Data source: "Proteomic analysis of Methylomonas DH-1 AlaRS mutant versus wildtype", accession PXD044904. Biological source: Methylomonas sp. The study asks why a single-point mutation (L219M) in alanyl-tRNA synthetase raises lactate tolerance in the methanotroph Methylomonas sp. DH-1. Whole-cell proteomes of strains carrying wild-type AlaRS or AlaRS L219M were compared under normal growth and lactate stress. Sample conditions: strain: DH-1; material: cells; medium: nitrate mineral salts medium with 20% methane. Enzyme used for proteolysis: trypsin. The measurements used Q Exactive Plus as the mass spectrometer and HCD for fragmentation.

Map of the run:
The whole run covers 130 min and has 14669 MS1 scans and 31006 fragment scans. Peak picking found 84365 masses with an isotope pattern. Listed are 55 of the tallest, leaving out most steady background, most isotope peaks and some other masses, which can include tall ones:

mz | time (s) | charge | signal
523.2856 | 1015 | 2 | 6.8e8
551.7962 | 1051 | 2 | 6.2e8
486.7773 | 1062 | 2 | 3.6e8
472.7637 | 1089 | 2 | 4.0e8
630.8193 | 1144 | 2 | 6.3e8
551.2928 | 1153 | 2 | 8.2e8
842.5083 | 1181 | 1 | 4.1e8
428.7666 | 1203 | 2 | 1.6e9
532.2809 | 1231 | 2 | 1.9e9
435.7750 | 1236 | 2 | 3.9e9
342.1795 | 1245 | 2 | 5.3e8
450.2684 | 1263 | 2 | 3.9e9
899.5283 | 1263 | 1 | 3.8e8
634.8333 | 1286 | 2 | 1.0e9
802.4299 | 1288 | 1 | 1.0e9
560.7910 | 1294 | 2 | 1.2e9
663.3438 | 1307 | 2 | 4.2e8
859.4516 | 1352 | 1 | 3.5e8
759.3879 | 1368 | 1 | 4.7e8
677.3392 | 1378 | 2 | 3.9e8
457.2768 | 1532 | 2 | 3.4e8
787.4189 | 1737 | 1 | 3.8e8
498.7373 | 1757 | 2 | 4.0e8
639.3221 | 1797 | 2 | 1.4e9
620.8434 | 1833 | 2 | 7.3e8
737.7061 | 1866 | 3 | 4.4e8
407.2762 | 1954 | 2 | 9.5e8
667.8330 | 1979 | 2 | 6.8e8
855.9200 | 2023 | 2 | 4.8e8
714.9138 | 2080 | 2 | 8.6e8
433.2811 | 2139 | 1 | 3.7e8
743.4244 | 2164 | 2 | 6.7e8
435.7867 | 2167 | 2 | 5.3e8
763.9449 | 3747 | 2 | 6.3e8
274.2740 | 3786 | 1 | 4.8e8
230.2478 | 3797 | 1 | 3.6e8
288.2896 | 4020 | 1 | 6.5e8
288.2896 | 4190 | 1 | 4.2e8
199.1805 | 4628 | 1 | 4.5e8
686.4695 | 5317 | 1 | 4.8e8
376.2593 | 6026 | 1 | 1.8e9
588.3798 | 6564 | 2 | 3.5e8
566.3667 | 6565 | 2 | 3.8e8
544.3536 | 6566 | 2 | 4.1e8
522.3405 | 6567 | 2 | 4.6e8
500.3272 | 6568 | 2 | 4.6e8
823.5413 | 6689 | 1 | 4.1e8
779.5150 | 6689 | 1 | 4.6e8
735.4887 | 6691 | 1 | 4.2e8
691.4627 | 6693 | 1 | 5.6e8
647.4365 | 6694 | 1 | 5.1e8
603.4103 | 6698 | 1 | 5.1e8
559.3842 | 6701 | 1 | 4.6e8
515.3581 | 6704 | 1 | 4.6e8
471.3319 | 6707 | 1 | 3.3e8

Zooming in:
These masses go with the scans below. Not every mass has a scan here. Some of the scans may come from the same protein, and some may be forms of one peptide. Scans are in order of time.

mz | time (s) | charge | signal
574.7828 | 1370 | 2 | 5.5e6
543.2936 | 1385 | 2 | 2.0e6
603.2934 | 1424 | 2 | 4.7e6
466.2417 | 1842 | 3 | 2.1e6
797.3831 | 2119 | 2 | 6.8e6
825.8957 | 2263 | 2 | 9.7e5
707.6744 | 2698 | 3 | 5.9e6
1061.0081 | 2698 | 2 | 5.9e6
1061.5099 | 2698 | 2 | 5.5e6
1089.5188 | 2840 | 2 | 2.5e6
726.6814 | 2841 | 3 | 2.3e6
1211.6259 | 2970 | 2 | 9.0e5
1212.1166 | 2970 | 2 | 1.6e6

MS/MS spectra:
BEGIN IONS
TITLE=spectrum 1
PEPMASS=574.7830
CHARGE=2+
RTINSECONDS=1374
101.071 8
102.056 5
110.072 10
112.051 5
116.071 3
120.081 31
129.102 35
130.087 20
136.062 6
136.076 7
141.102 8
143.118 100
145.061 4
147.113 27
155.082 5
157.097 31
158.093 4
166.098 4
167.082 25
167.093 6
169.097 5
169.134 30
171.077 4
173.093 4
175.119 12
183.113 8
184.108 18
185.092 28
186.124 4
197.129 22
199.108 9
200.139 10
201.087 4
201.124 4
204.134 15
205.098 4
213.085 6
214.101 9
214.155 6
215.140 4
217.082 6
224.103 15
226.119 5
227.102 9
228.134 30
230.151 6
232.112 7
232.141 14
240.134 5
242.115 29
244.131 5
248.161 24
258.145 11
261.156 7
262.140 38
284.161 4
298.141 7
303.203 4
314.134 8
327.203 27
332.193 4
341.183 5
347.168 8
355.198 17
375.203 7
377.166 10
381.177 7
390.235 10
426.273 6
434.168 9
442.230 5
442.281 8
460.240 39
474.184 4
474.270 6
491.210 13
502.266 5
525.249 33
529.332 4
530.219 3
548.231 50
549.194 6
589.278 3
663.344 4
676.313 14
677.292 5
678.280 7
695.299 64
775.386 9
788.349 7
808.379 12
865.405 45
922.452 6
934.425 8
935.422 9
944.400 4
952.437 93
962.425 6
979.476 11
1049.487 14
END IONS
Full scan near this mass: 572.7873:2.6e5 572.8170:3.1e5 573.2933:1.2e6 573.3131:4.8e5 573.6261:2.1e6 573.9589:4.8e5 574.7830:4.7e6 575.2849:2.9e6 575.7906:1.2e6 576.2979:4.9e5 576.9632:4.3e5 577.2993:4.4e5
ID: VPSGLFGNDDK (0.99)
Source protein: Probable cytosol aminopeptidase (pepA, A0A291IQ07, Methylomonas koyamae)
Explained peaks: 120.081 = F immonium, 129.102 = y1-18, 130.087 = y1-17, 147.113 = y1, 169.134 = a2, 197.129 = b2, 224.103 = int. PSG-18, 240.134 = int. SGL-18, 242.115 = int. PSG, 244.131 = y2-18, 258.145 = int. SGL, 262.140 = y2, 284.161 = b3, 341.183 = b4, 355.198 = int. PSGL, 375.203 = int. GLFG, 377.166 = y3, 434.168 = int. FGND, 474.184 = y4-17, 491.210 = y4, 502.266 = int. PSGLF, 525.249 = y10^2, 530.219 = y5-18, 548.231 = y5, 677.292 = y6-18, 678.280 = y6-17, 695.299 = y6, 808.379 = y7, 865.405 = y8, 934.425 = y9-18, 935.422 = y9-18 iso1, 952.437 = y9, 1049.487 = y10

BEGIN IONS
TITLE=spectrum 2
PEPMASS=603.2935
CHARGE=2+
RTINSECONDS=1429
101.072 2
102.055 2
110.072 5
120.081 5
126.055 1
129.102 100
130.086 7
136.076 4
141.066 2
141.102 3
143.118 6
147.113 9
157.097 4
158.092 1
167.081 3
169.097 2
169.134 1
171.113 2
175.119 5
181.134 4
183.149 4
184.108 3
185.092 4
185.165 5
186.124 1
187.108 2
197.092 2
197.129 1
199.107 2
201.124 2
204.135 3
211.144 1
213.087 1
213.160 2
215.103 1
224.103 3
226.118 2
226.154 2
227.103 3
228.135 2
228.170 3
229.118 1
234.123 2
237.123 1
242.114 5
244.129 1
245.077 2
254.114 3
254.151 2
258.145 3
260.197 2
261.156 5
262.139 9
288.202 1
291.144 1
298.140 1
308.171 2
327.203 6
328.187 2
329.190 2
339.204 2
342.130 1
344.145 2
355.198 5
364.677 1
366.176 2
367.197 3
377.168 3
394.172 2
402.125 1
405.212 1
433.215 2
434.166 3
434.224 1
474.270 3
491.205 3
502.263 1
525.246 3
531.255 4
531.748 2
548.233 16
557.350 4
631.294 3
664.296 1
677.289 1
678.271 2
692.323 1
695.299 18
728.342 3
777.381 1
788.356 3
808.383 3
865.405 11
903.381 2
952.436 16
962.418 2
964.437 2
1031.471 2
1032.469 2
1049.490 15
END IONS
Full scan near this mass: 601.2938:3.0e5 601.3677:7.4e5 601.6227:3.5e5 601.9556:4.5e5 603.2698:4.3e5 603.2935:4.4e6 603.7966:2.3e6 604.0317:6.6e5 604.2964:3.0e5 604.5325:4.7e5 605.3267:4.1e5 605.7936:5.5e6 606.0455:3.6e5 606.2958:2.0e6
Against scan 1, the neutral mass is about 57.02 Da heavier. The peaks in common include scan 1's y4, y5, y6, y7, y8, y9, y10 and y10^2. Moved by the same mass: scan 1's b2 to 254.151.
ID: (cam)-VPSGLFGNDDK (0.90)
Source protein: Probable cytosol aminopeptidase (pepA, A0A291IQ07, Methylomonas koyamae)
Explained peaks: 120.081 = F immonium, 129.102 = a1, 130.086 = y1-17, 143.118 = int. GL-28, 147.113 = y1, 157.097 = b1, 167.081 = int. PS-18, 171.113 = int. GL, 185.092 = int. PS, 224.103 = int. PSG-18, 226.154 = a2, 242.114 = int. PSG, 244.129 = y2-18, 254.151 = b2, 258.145 = int. SGL, 262.139 = y2, 355.198 = int. PSGL, 377.168 = y3, 402.125 = int. GNDD, 405.212 = int. SGLF, 434.166 = int. FGND, 491.205 = y4, 502.263 = int. PSGLF, 525.246 = y10^2, 548.233 = y5, 677.289 = y6-18, 678.271 = y6-17, 695.299 = y6, 808.383 = y7, 865.405 = y8, 952.436 = y9, 1031.471 = y10-18, 1032.469 = y10-17, 1049.490 = y10

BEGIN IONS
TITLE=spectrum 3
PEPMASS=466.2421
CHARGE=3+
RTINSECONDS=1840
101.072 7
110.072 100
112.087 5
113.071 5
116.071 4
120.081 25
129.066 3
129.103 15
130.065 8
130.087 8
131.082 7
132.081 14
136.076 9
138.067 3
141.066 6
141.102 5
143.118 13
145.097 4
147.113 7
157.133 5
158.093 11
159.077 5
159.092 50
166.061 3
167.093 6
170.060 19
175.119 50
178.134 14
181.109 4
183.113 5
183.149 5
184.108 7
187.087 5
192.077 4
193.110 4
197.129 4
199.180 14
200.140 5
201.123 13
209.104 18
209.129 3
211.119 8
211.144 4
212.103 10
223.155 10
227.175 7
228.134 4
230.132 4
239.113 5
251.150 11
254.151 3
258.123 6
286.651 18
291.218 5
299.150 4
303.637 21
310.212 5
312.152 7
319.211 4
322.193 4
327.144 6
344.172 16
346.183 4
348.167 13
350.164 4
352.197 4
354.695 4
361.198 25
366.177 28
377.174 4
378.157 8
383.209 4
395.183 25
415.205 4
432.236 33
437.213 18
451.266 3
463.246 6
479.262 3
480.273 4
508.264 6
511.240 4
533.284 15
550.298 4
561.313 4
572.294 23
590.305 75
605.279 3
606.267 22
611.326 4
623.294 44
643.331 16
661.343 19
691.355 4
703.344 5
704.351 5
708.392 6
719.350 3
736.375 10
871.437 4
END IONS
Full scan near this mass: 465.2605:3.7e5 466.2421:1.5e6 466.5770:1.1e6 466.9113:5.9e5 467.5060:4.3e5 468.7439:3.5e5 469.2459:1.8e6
ID: WAHIDIAGTAWR (0.99)
Source protein: Probable cytosol aminopeptidase (pepA, A0A291IQ07, Methylomonas koyamae)
Explained peaks: 101.072 = int. AG-28, 110.072 = H immonium, 112.087 = R-17 immonium, 129.066 = int. AG, 131.082 = int. GT-28, 141.066 = int. GT-18, 158.093 = y1-17, 159.077 = int. GT, 159.092 = W immonium, 175.119 = y1, 181.109 = int. AH-28, 209.104 = int. AH, 223.155 = int. HI-28, 230.132 = a2, 251.150 = int. HI, 258.123 = b2, 286.651 = y5-18^2, 312.152 = b5^2, 344.172 = y2-17, 361.198 = y2, 366.177 = int. HID, 377.174 = b3-18, 395.183 = b3, 415.205 = y3-17, 432.236 = y3, 437.213 = int. AHID, 479.262 = int. HIDI, 480.273 = a4, 508.264 = b4, 533.284 = y4, 572.294 = y5-18, 590.305 = y5, 605.279 = b5-18, 623.294 = b5, 643.331 = y6-18, 661.343 = y6, 736.375 = b6, 871.437 = y8-18

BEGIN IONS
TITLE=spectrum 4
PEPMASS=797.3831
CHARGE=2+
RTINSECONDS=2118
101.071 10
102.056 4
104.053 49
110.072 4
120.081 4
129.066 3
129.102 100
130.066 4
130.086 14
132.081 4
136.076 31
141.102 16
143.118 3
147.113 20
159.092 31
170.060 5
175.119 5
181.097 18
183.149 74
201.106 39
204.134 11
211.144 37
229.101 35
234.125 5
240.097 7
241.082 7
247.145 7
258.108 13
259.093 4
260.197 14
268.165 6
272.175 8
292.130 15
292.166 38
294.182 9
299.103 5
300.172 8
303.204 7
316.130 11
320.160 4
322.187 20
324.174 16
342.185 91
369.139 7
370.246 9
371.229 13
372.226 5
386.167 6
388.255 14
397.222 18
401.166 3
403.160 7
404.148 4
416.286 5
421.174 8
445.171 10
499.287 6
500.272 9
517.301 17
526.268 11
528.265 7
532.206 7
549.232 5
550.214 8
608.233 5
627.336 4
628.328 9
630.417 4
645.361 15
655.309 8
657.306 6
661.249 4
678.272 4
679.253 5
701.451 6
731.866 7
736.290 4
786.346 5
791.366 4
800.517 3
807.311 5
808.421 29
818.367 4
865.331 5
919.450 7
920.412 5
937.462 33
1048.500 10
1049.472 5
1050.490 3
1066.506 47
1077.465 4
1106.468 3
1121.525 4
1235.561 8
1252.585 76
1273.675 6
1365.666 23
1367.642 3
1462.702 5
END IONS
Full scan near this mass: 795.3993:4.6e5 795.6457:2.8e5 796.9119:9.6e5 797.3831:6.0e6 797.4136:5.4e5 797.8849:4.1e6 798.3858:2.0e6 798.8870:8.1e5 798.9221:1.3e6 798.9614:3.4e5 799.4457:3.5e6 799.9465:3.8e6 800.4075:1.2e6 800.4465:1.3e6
ID: MPIWEEYQEQLK (0.99)
Source protein: Probable cytosol aminopeptidase (pepA, A0A291IQ07, Methylomonas koyamae)
Explained peaks: 101.071 = Q immonium, 102.056 = E immonium, 104.053 = M immonium, 129.102 = y1-18, 130.086 = y1-17, 136.076 = Y immonium, 147.113 = y1, 159.092 = W immonium, 183.149 = int. PI-28, 201.106 = a2, 211.144 = int. PI, 229.101 = b2, 240.097 = int. QE-18, 241.082 = int. EE-18, 258.108 = int. QE, 259.093 = int. EE, 260.197 = y2, 272.175 = int. IW-28, 292.130 = int. YQ, 300.172 = int. IW, 316.130 = int. WE, 324.174 = b3-18, 342.185 = b3, 370.246 = y3-18, 371.229 = y3-17, 386.167 = int. QEQ, 388.255 = y3, 397.222 = int. PIW, 403.160 = int. EYQ-18, 421.174 = int. EYQ, 445.171 = int. WEE, 499.287 = y4-18, 500.272 = y4-17, 517.301 = y4, 526.268 = int. PIWE, 528.265 = b4, 549.232 = int. YQEQ, 550.214 = int. EEYQ, 608.233 = int. WEEY, 628.328 = y5-17, 645.361 = y5, 655.309 = int. PIWEE, 657.306 = b5, 731.866 = y11^2, 786.346 = b6, 808.421 = y6, 818.367 = int. PIWEEY, 919.450 = y7-18, 937.462 = y7, 1048.500 = y8-18, 1049.472 = y8-17, 1066.506 = y8, 1077.465 = b8, 1235.561 = y9-17, 1252.585 = y9, 1365.666 = y10

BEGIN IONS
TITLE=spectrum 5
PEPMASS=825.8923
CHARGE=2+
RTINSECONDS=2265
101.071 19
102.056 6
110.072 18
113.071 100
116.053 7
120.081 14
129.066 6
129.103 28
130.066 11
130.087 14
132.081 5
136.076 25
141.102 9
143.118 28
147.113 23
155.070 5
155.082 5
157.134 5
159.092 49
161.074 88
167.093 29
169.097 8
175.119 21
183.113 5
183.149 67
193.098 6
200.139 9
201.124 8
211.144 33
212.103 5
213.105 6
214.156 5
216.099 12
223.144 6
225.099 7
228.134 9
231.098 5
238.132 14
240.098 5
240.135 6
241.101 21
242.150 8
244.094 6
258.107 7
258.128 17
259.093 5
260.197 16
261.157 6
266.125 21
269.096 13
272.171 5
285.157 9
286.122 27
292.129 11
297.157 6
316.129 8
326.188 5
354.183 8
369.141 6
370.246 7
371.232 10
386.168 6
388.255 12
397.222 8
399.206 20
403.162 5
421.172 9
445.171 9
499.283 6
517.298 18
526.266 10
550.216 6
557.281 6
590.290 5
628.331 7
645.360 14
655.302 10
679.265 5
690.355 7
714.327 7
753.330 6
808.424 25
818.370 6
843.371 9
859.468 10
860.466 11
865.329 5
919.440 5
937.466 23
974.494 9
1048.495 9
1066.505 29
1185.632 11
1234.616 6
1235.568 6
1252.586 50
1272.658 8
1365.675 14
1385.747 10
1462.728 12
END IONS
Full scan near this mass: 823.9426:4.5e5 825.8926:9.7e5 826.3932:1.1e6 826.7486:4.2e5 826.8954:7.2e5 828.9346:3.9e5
Relative to scan 4, this peptide measures about 57.02 Da heavier. Shared peaks include that scan's y3, y4, y5, y6, y7, y8, y9 and y10. Shifted by that mass: scan 4's b2 to 286.122, b3 to 399.206, b5 to 714.327, b6 to 843.371.
ID: (cam)-MPIWEEYQEQLK (0.85); alternatively M(cam)PIWEEYQEQLK (0.05)
Source protein: Probable cytosol aminopeptidase (pepA, A0A291IQ07, Methylomonas koyamae)
Explained peaks, taking the likeliest candidate: 101.071 = Q immonium, 102.056 = E immonium, 129.103 = y1-18, 130.087 = y1-17, 136.076 = Y immonium, 147.113 = y1, 159.092 = W immonium, 161.074 = a1, 258.128 = a2, 260.197 = y2, 286.122 = b2, 370.246 = y3-18, 371.232 = y3-17, 386.168 = int. QEQ, 388.255 = y3, 397.222 = int. PIW, 399.206 = b3, 403.162 = int. EYQ-18, 421.172 = int. EYQ, 445.171 = int. WEE, 499.283 = y4-18, 517.298 = y4, 526.266 = int. PIWE, 550.216 = int. EEYQ, 628.331 = y5-17, 645.360 = y5, 714.327 = b5, 808.424 = y6, 818.370 = int. PIWEEY, 843.371 = b6, 919.440 = y7-18, 937.466 = y7, 1048.495 = y8-18, 1066.505 = y8, 1235.568 = y9-17, 1252.586 = y9, 1365.675 = y10, 1462.728 = y11

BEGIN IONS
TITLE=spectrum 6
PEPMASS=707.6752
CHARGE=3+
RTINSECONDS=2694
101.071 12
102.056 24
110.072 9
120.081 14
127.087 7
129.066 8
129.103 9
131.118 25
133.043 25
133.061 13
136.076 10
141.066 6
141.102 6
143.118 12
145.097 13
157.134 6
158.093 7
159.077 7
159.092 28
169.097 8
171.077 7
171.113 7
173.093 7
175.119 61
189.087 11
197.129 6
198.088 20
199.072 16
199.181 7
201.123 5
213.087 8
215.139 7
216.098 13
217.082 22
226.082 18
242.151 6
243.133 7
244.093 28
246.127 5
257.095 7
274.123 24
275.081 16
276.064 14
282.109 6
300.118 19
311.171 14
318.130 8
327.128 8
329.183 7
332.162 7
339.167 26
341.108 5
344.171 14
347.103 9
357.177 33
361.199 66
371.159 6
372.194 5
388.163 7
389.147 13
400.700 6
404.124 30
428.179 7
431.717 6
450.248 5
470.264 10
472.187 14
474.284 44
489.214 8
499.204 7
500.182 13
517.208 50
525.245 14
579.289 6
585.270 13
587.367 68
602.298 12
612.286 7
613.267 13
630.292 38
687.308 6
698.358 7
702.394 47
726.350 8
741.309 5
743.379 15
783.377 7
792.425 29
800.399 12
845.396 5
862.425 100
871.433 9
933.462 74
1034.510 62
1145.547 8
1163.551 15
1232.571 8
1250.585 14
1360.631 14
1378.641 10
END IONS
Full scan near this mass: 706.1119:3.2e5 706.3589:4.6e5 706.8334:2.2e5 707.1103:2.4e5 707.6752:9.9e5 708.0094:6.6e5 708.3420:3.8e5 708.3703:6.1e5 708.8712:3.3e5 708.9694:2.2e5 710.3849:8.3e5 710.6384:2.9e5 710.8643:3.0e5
ID: LC(cam)NELIGASETAC(cam)DLLWR (0.99)
Source protein: Probable cytosol aminopeptidase (pepA, A0A291IQ07, Methylomonas koyamae)
Explained peaks: 101.071 = int. GA-28, 102.056 = E immonium, 129.066 = int. GA, 133.043 = C(cam) immonium, 141.066 = int. AS-18, 143.118 = int. IG-28, 145.097 = int. TA-28, 158.093 = y1-17, 159.077 = int. AS, 159.092 = W immonium, 171.113 = int. IG, 173.093 = int. TA, 175.119 = y1, 189.087 = int. SE-28, 198.088 = int. GAS-18, 199.072 = int. SE-18, 215.139 = int. EL-28, 216.098 = int. GAS, 217.082 = int. SE, 226.082 = int. NE-18, 242.151 = int. IGA, 243.133 = int. EL, 244.093 = int. NE, 246.127 = a2, 274.123 = b2, 275.081 = int. C(cam)N, 276.064 = int. C(cam)D, 300.118 = int. SET-18, 318.130 = int. SET, 329.183 = int. IGAS, 339.167 = int. NEL-18, 344.171 = y2-17, 347.103 = int. AC(cam)D, 357.177 = int. NEL, 361.199 = y2, 388.163 = b3, 389.147 = int. C(cam)DL, 404.124 = int. C(cam)NE, 431.717 = y6^2, 470.264 = int. NELI, 474.284 = y3, 489.214 = a4, 500.182 = b4-17, 517.208 = b4, 587.367 = y4, 602.298 = a5, 612.286 = b5-18, 613.267 = b5-17, 630.292 = b5, 702.394 = y5, 726.350 = b6-17, 743.379 = b6, 783.377 = b7-17, 800.399 = b7, 845.396 = y6-17, 862.425 = y6, 871.433 = b8, 933.462 = y7, 1034.510 = y8, 1145.547 = y9-18, 1163.551 = y9, 1232.571 = y10-18, 1250.585 = y10, 1360.631 = y12-18, 1378.641 = y12

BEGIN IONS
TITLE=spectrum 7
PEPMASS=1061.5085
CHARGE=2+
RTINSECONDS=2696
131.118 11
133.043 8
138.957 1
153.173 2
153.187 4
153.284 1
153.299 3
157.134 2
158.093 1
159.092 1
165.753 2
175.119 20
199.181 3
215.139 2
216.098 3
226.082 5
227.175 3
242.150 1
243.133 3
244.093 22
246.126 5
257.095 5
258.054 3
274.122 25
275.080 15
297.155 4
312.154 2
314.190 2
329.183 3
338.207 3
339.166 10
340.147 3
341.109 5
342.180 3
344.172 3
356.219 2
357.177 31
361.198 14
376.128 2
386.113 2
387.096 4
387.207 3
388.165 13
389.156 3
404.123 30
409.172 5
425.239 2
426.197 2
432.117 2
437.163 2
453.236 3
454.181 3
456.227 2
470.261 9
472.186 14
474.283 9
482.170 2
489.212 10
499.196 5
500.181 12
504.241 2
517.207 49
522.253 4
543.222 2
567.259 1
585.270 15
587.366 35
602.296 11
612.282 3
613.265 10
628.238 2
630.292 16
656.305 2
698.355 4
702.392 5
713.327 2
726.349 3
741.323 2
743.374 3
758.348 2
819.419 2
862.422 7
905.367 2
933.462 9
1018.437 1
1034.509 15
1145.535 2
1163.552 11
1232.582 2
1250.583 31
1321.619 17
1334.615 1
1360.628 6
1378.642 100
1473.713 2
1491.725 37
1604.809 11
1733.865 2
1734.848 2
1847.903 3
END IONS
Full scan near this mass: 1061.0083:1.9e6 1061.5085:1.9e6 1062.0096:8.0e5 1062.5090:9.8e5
ID: LC(cam)NELIGASETAC(cam)DLLWR via the M+1 peak (0.99)
Source protein: Probable cytosol aminopeptidase (pepA, A0A291IQ07, Methylomonas koyamae)
Explained peaks: 133.043 = C(cam) immonium, 158.093 = y1-17, 159.092 = W immonium, 175.119 = y1, 199.181 = int. LI-28, 215.139 = int. EL-28, 216.098 = int. GAS, 226.082 = int. NE-18, 227.175 = int. LI, 242.150 = int. IGA, 243.133 = int. EL, 244.093 = int. NE, 246.126 = a2, 274.122 = b2, 275.080 = int. C(cam)N, 329.183 = int. IGAS, 338.207 = int. ELI-18, 339.166 = int. NEL-18, 344.172 = y2-17, 356.219 = int. ELI, 357.177 = int. NEL, 361.198 = y2, 386.113 = int. C(cam)NE-18, 388.165 = b3, 404.123 = int. C(cam)NE, 470.261 = int. NELI, 474.283 = y3, 489.212 = a4, 499.196 = b4-18, 500.181 = b4-17, 517.207 = b4, 587.366 = y4, 602.296 = a5, 612.282 = b5-18, 613.265 = b5-17, 630.292 = b5, 702.392 = y5, 726.349 = b6-17, 743.374 = b6, 862.422 = y6, 933.462 = y7, 1034.509 = y8, 1145.535 = y9-18, 1163.552 = y9, 1232.582 = y10-18, 1250.583 = y10, 1321.619 = y11, 1360.628 = y12-18, 1378.642 = y12, 1473.713 = y13-18, 1491.725 = y13, 1604.809 = y14, 1733.865 = y15, 1847.903 = y16

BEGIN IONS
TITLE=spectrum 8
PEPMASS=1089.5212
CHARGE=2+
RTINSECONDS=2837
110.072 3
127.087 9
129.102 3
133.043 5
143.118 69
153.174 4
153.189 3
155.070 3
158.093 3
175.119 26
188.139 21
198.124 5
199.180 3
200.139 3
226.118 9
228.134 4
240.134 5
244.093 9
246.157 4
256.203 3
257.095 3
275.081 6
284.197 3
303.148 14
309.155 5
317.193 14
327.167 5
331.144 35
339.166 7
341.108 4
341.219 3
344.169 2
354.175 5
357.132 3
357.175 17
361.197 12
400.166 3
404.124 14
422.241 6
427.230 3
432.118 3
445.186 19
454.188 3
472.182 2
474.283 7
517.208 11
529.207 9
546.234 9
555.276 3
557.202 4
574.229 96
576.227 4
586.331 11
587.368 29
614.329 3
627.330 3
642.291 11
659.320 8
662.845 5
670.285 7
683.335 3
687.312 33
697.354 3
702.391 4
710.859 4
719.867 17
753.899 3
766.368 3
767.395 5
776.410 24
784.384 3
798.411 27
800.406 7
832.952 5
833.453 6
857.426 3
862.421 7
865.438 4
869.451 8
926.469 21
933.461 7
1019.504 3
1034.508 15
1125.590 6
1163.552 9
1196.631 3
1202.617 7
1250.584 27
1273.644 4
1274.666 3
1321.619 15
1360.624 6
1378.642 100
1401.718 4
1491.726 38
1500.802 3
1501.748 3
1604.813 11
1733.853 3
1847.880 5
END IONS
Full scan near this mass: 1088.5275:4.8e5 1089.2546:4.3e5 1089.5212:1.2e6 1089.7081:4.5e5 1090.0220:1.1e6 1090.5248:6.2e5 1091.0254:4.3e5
Relative to scan 6, the neutral mass is about 57.02 Da heavier. Shared peaks include that scan's y4, y5, y6, y7, y8, y9, y10 and y12. Shifted by that mass: that scan's b2 to 331.144, b3 to 445.186, b4 to 574.229, b5 to 687.312, b7 to 857.426.
ID: (cam)-LC(cam)NELIGASETAC(cam)DLLWR (0.85)
Source protein: Probable cytosol aminopeptidase (pepA, A0A291IQ07, Methylomonas koyamae)
Explained peaks: 133.043 = C(cam) immonium, 143.118 = a1, 158.093 = y1-17, 175.119 = y1, 244.093 = int. NE, 275.081 = int. C(cam)N, 284.197 = int. LIG, 303.148 = a2, 331.144 = b2, 339.166 = int. NEL-18, 344.169 = y2-17, 357.175 = int. NEL, 361.197 = y2, 404.124 = int. C(cam)NE, 445.186 = b3, 474.283 = y3, 517.208 = int. C(cam)NEL, 546.234 = a4, 557.202 = b4-17, 574.229 = b4, 587.368 = y4, 659.320 = a5, 670.285 = b5-17, 687.312 = b5, 702.391 = y5, 857.426 = b7, 862.421 = y6, 933.461 = y7, 1034.508 = y8, 1163.552 = y9, 1250.584 = y10, 1321.619 = y11, 1360.624 = y12-18, 1378.642 = y12, 1491.726 = y13, 1604.813 = y14, 1733.853 = y15, 1847.880 = y16

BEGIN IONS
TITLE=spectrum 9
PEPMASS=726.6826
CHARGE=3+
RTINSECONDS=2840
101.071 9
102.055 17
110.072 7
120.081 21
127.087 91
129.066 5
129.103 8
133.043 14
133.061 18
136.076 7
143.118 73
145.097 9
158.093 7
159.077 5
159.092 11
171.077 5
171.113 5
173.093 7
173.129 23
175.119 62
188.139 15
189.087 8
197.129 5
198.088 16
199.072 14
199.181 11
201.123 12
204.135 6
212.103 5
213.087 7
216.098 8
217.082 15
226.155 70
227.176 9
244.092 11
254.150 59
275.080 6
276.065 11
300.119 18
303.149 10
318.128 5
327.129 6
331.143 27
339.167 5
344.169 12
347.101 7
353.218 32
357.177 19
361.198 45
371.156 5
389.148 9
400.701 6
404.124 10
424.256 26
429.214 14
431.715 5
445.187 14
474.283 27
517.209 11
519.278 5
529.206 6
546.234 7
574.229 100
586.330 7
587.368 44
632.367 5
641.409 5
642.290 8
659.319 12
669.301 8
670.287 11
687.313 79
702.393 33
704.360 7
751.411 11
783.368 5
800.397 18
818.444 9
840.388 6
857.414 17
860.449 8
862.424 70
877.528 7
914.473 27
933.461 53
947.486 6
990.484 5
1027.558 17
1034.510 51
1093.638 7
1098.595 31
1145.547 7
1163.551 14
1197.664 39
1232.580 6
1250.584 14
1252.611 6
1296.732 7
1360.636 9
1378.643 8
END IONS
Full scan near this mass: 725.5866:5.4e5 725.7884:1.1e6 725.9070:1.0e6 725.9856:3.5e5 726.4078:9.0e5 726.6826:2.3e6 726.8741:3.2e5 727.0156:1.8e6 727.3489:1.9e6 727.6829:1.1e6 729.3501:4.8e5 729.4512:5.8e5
Same neutral mass as scan 8, at another charge and at about the same time. Shared peaks include scan 8's y4, y5, y6, y7, y8, y9, y10 and y12.
ID: (cam)-LC(cam)NELIGASETAC(cam)DLLWR (0.85)
Source protein: Probable cytosol aminopeptidase (pepA, A0A291IQ07, Methylomonas koyamae)
Explained peaks: 101.071 = int. GA-28, 102.055 = E immonium, 129.066 = int. GA, 133.043 = C(cam) immonium, 143.118 = a1, 145.097 = int. TA-28, 158.093 = y1-17, 159.077 = int. AS, 159.092 = W immonium, 171.113 = b1, 173.093 = int. TA, 175.119 = y1, 189.087 = int. SE-28, 198.088 = int. GAS-18, 199.072 = int. SE-18, 199.181 = int. LI-28, 216.098 = int. GAS, 217.082 = int. SE, 227.176 = int. LI, 244.092 = int. NE, 275.080 = int. C(cam)N, 276.065 = int. C(cam)D, 300.119 = int. SET-18, 303.149 = a2, 318.128 = int. SET, 331.143 = b2, 339.167 = int. NEL-18, 344.169 = y2-17, 347.101 = int. AC(cam)D, 357.177 = int. NEL, 361.198 = y2, 389.148 = int. C(cam)DL, 404.124 = int. C(cam)NE, 431.715 = y6^2, 445.187 = b3, 474.283 = y3, 517.209 = int. C(cam)NEL, 546.234 = a4, 574.229 = b4, 587.368 = y4, 659.319 = a5, 669.301 = b5-18, 670.287 = b5-17, 687.313 = b5, 702.393 = y5, 783.368 = b6-17, 800.397 = b6, 840.388 = b7-17, 857.414 = b7, 862.424 = y6, 933.461 = y7, 1034.510 = y8, 1145.547 = y9-18, 1163.551 = y9, 1232.580 = y10-18, 1250.584 = y10, 1360.636 = y12-18, 1378.643 = y12

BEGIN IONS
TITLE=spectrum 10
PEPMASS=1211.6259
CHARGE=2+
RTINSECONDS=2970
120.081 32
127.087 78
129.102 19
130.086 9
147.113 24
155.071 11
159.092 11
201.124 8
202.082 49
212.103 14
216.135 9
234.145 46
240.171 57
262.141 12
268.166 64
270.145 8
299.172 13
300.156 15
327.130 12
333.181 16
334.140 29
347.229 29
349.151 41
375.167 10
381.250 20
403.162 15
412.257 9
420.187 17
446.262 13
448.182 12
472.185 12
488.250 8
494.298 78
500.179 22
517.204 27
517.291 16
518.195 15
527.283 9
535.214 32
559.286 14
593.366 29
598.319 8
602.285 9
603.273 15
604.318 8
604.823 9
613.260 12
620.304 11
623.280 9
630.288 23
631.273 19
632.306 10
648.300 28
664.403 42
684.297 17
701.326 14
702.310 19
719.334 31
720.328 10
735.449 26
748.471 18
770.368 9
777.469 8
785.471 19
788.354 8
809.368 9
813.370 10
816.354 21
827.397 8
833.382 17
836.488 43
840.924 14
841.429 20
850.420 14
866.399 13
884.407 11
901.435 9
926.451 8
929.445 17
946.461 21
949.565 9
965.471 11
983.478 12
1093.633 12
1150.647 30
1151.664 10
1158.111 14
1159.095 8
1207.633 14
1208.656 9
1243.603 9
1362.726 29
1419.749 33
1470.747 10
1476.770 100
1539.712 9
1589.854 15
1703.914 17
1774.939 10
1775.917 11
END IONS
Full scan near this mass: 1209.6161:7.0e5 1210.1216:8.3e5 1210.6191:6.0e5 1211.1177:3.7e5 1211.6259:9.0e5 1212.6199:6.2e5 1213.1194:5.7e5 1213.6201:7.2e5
ID: SNFADLANIGGPDGGSITAAVFLSK (0.90)
Source protein: Probable cytosol aminopeptidase (pepA, A0A291IQ07, Methylomonas koyamae)
Explained peaks: 120.081 = F immonium, 129.102 = y1-18, 130.086 = y1-17, 147.113 = y1, 201.124 = int. SI, 202.082 = b2, 212.103 = int. GGP, 216.135 = y2-18, 234.145 = y2, 299.172 = int. LAN, 300.156 = int. ADL, 327.130 = int. GGPD, 334.140 = int. FAD, 347.229 = y3, 349.151 = b3, 403.162 = b4-17, 412.257 = int. LANI, 420.187 = b4, 448.182 = int. NFAD, 494.298 = y4, 517.204 = b5-18, 535.214 = b5, 593.366 = y5, 620.304 = a6, 630.288 = b6-18, 631.273 = b6-17, 648.300 = b6, 664.403 = y6, 701.326 = b7-18, 702.310 = b7-17, 719.334 = b7, 816.354 = b8-17, 833.382 = b8, 836.488 = y8, 929.445 = b9-17, 946.461 = b9, 949.565 = y9, 1093.633 = y11, 1150.647 = y12, 1159.095 = y24-18^2, 1362.726 = y14, 1419.749 = y15, 1476.770 = y16, 1589.854 = y17, 1774.939 = y19

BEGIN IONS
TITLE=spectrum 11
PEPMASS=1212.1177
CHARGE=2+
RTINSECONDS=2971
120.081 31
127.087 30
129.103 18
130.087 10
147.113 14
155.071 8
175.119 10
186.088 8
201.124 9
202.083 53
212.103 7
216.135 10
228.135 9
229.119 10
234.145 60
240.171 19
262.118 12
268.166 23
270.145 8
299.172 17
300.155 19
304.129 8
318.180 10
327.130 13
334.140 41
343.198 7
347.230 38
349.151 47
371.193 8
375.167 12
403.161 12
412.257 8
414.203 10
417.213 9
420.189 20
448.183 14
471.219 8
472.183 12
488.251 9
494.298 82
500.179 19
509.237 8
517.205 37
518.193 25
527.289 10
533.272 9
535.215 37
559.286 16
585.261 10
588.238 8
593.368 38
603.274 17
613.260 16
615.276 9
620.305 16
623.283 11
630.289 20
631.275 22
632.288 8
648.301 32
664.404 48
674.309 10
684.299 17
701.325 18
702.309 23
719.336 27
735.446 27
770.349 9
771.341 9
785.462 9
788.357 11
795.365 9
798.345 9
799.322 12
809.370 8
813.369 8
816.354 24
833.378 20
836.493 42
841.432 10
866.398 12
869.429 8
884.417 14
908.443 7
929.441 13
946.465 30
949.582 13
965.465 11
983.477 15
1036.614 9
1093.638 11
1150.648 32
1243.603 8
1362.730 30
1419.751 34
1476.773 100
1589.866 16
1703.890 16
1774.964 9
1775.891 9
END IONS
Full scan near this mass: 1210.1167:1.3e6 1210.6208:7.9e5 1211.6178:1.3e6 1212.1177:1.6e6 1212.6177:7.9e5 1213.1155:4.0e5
ID: SNFADLANIGGPDGGSITAAVFLSK via the M+1 peak (0.99)
Source protein: Probable cytosol aminopeptidase (pepA, A0A291IQ07, Methylomonas koyamae)
Explained peaks: 120.081 = F immonium, 129.103 = y1-18, 130.087 = y1-17, 147.113 = y1, 186.088 = int. AN, 201.124 = int. SI, 202.083 = b2, 212.103 = int. GGP, 216.135 = y2-18, 228.135 = int. NI, 229.119 = int. DL, 234.145 = y2, 262.118 = int. NF, 299.172 = int. LAN, 300.155 = int. ADL, 318.180 = int. AVF, 327.130 = int. GGPD, 334.140 = int. FAD, 343.198 = int. TAAV, 347.230 = y3, 349.151 = b3, 371.193 = int. ADLA, 403.161 = b4-17, 412.257 = int. LANI, 420.189 = b4, 448.183 = int. NFAD, 494.298 = y4, 517.205 = b5-18, 518.193 = b5-17, 535.215 = b5, 593.368 = y5, 620.305 = a6, 630.289 = b6-18, 631.275 = b6-17, 648.301 = b6, 664.404 = y6, 701.325 = b7-18, 702.309 = b7-17, 719.336 = b7, 735.446 = y7, 816.354 = b8-17, 833.378 = b8, 836.493 = y8, 929.441 = b9-17, 946.465 = b9, 949.582 = y9, 1036.614 = y10, 1093.638 = y11, 1150.648 = y12, 1362.730 = y14, 1419.751 = y15, 1476.773 = y16, 1589.866 = y17, 1703.890 = y18

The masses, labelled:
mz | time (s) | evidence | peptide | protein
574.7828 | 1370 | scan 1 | VPSGLFGNDDK | pepA
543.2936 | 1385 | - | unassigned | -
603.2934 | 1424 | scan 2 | (cam)-VPSGLFGNDDK | pepA
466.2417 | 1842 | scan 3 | WAHIDIAGTAWR | pepA
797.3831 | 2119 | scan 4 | MPIWEEYQEQLK | pepA
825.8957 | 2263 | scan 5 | (cam)-MPIWEEYQEQLK (site uncertain) | pepA
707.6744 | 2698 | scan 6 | LC(cam)NELIGASETAC(cam)DLLWR | pepA
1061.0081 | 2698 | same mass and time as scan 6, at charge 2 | LC(cam)NELIGASETAC(cam)DLLWR | pepA
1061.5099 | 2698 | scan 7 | LC(cam)NELIGASETAC(cam)DLLWR via the M+1 peak | pepA
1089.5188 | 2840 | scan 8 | (cam)-LC(cam)NELIGASETAC(cam)DLLWR | pepA
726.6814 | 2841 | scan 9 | (cam)-LC(cam)NELIGASETAC(cam)DLLWR | pepA
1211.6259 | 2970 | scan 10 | SNFADLANIGGPDGGSITAAVFLSK | pepA
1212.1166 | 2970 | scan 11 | SNFADLANIGGPDGGSITAAVFLSK via the M+1 peak | pepA

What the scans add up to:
- Scans 1, 2, 3, 4, 5, 6, 7, 8, 9, 10 and 11: 5 peptides of Probable cytosol aminopeptidase (pepA, A0A291IQ07, Methylomonas koyamae). These scans cover residues 386-451 and 458-469 of its 494 residues.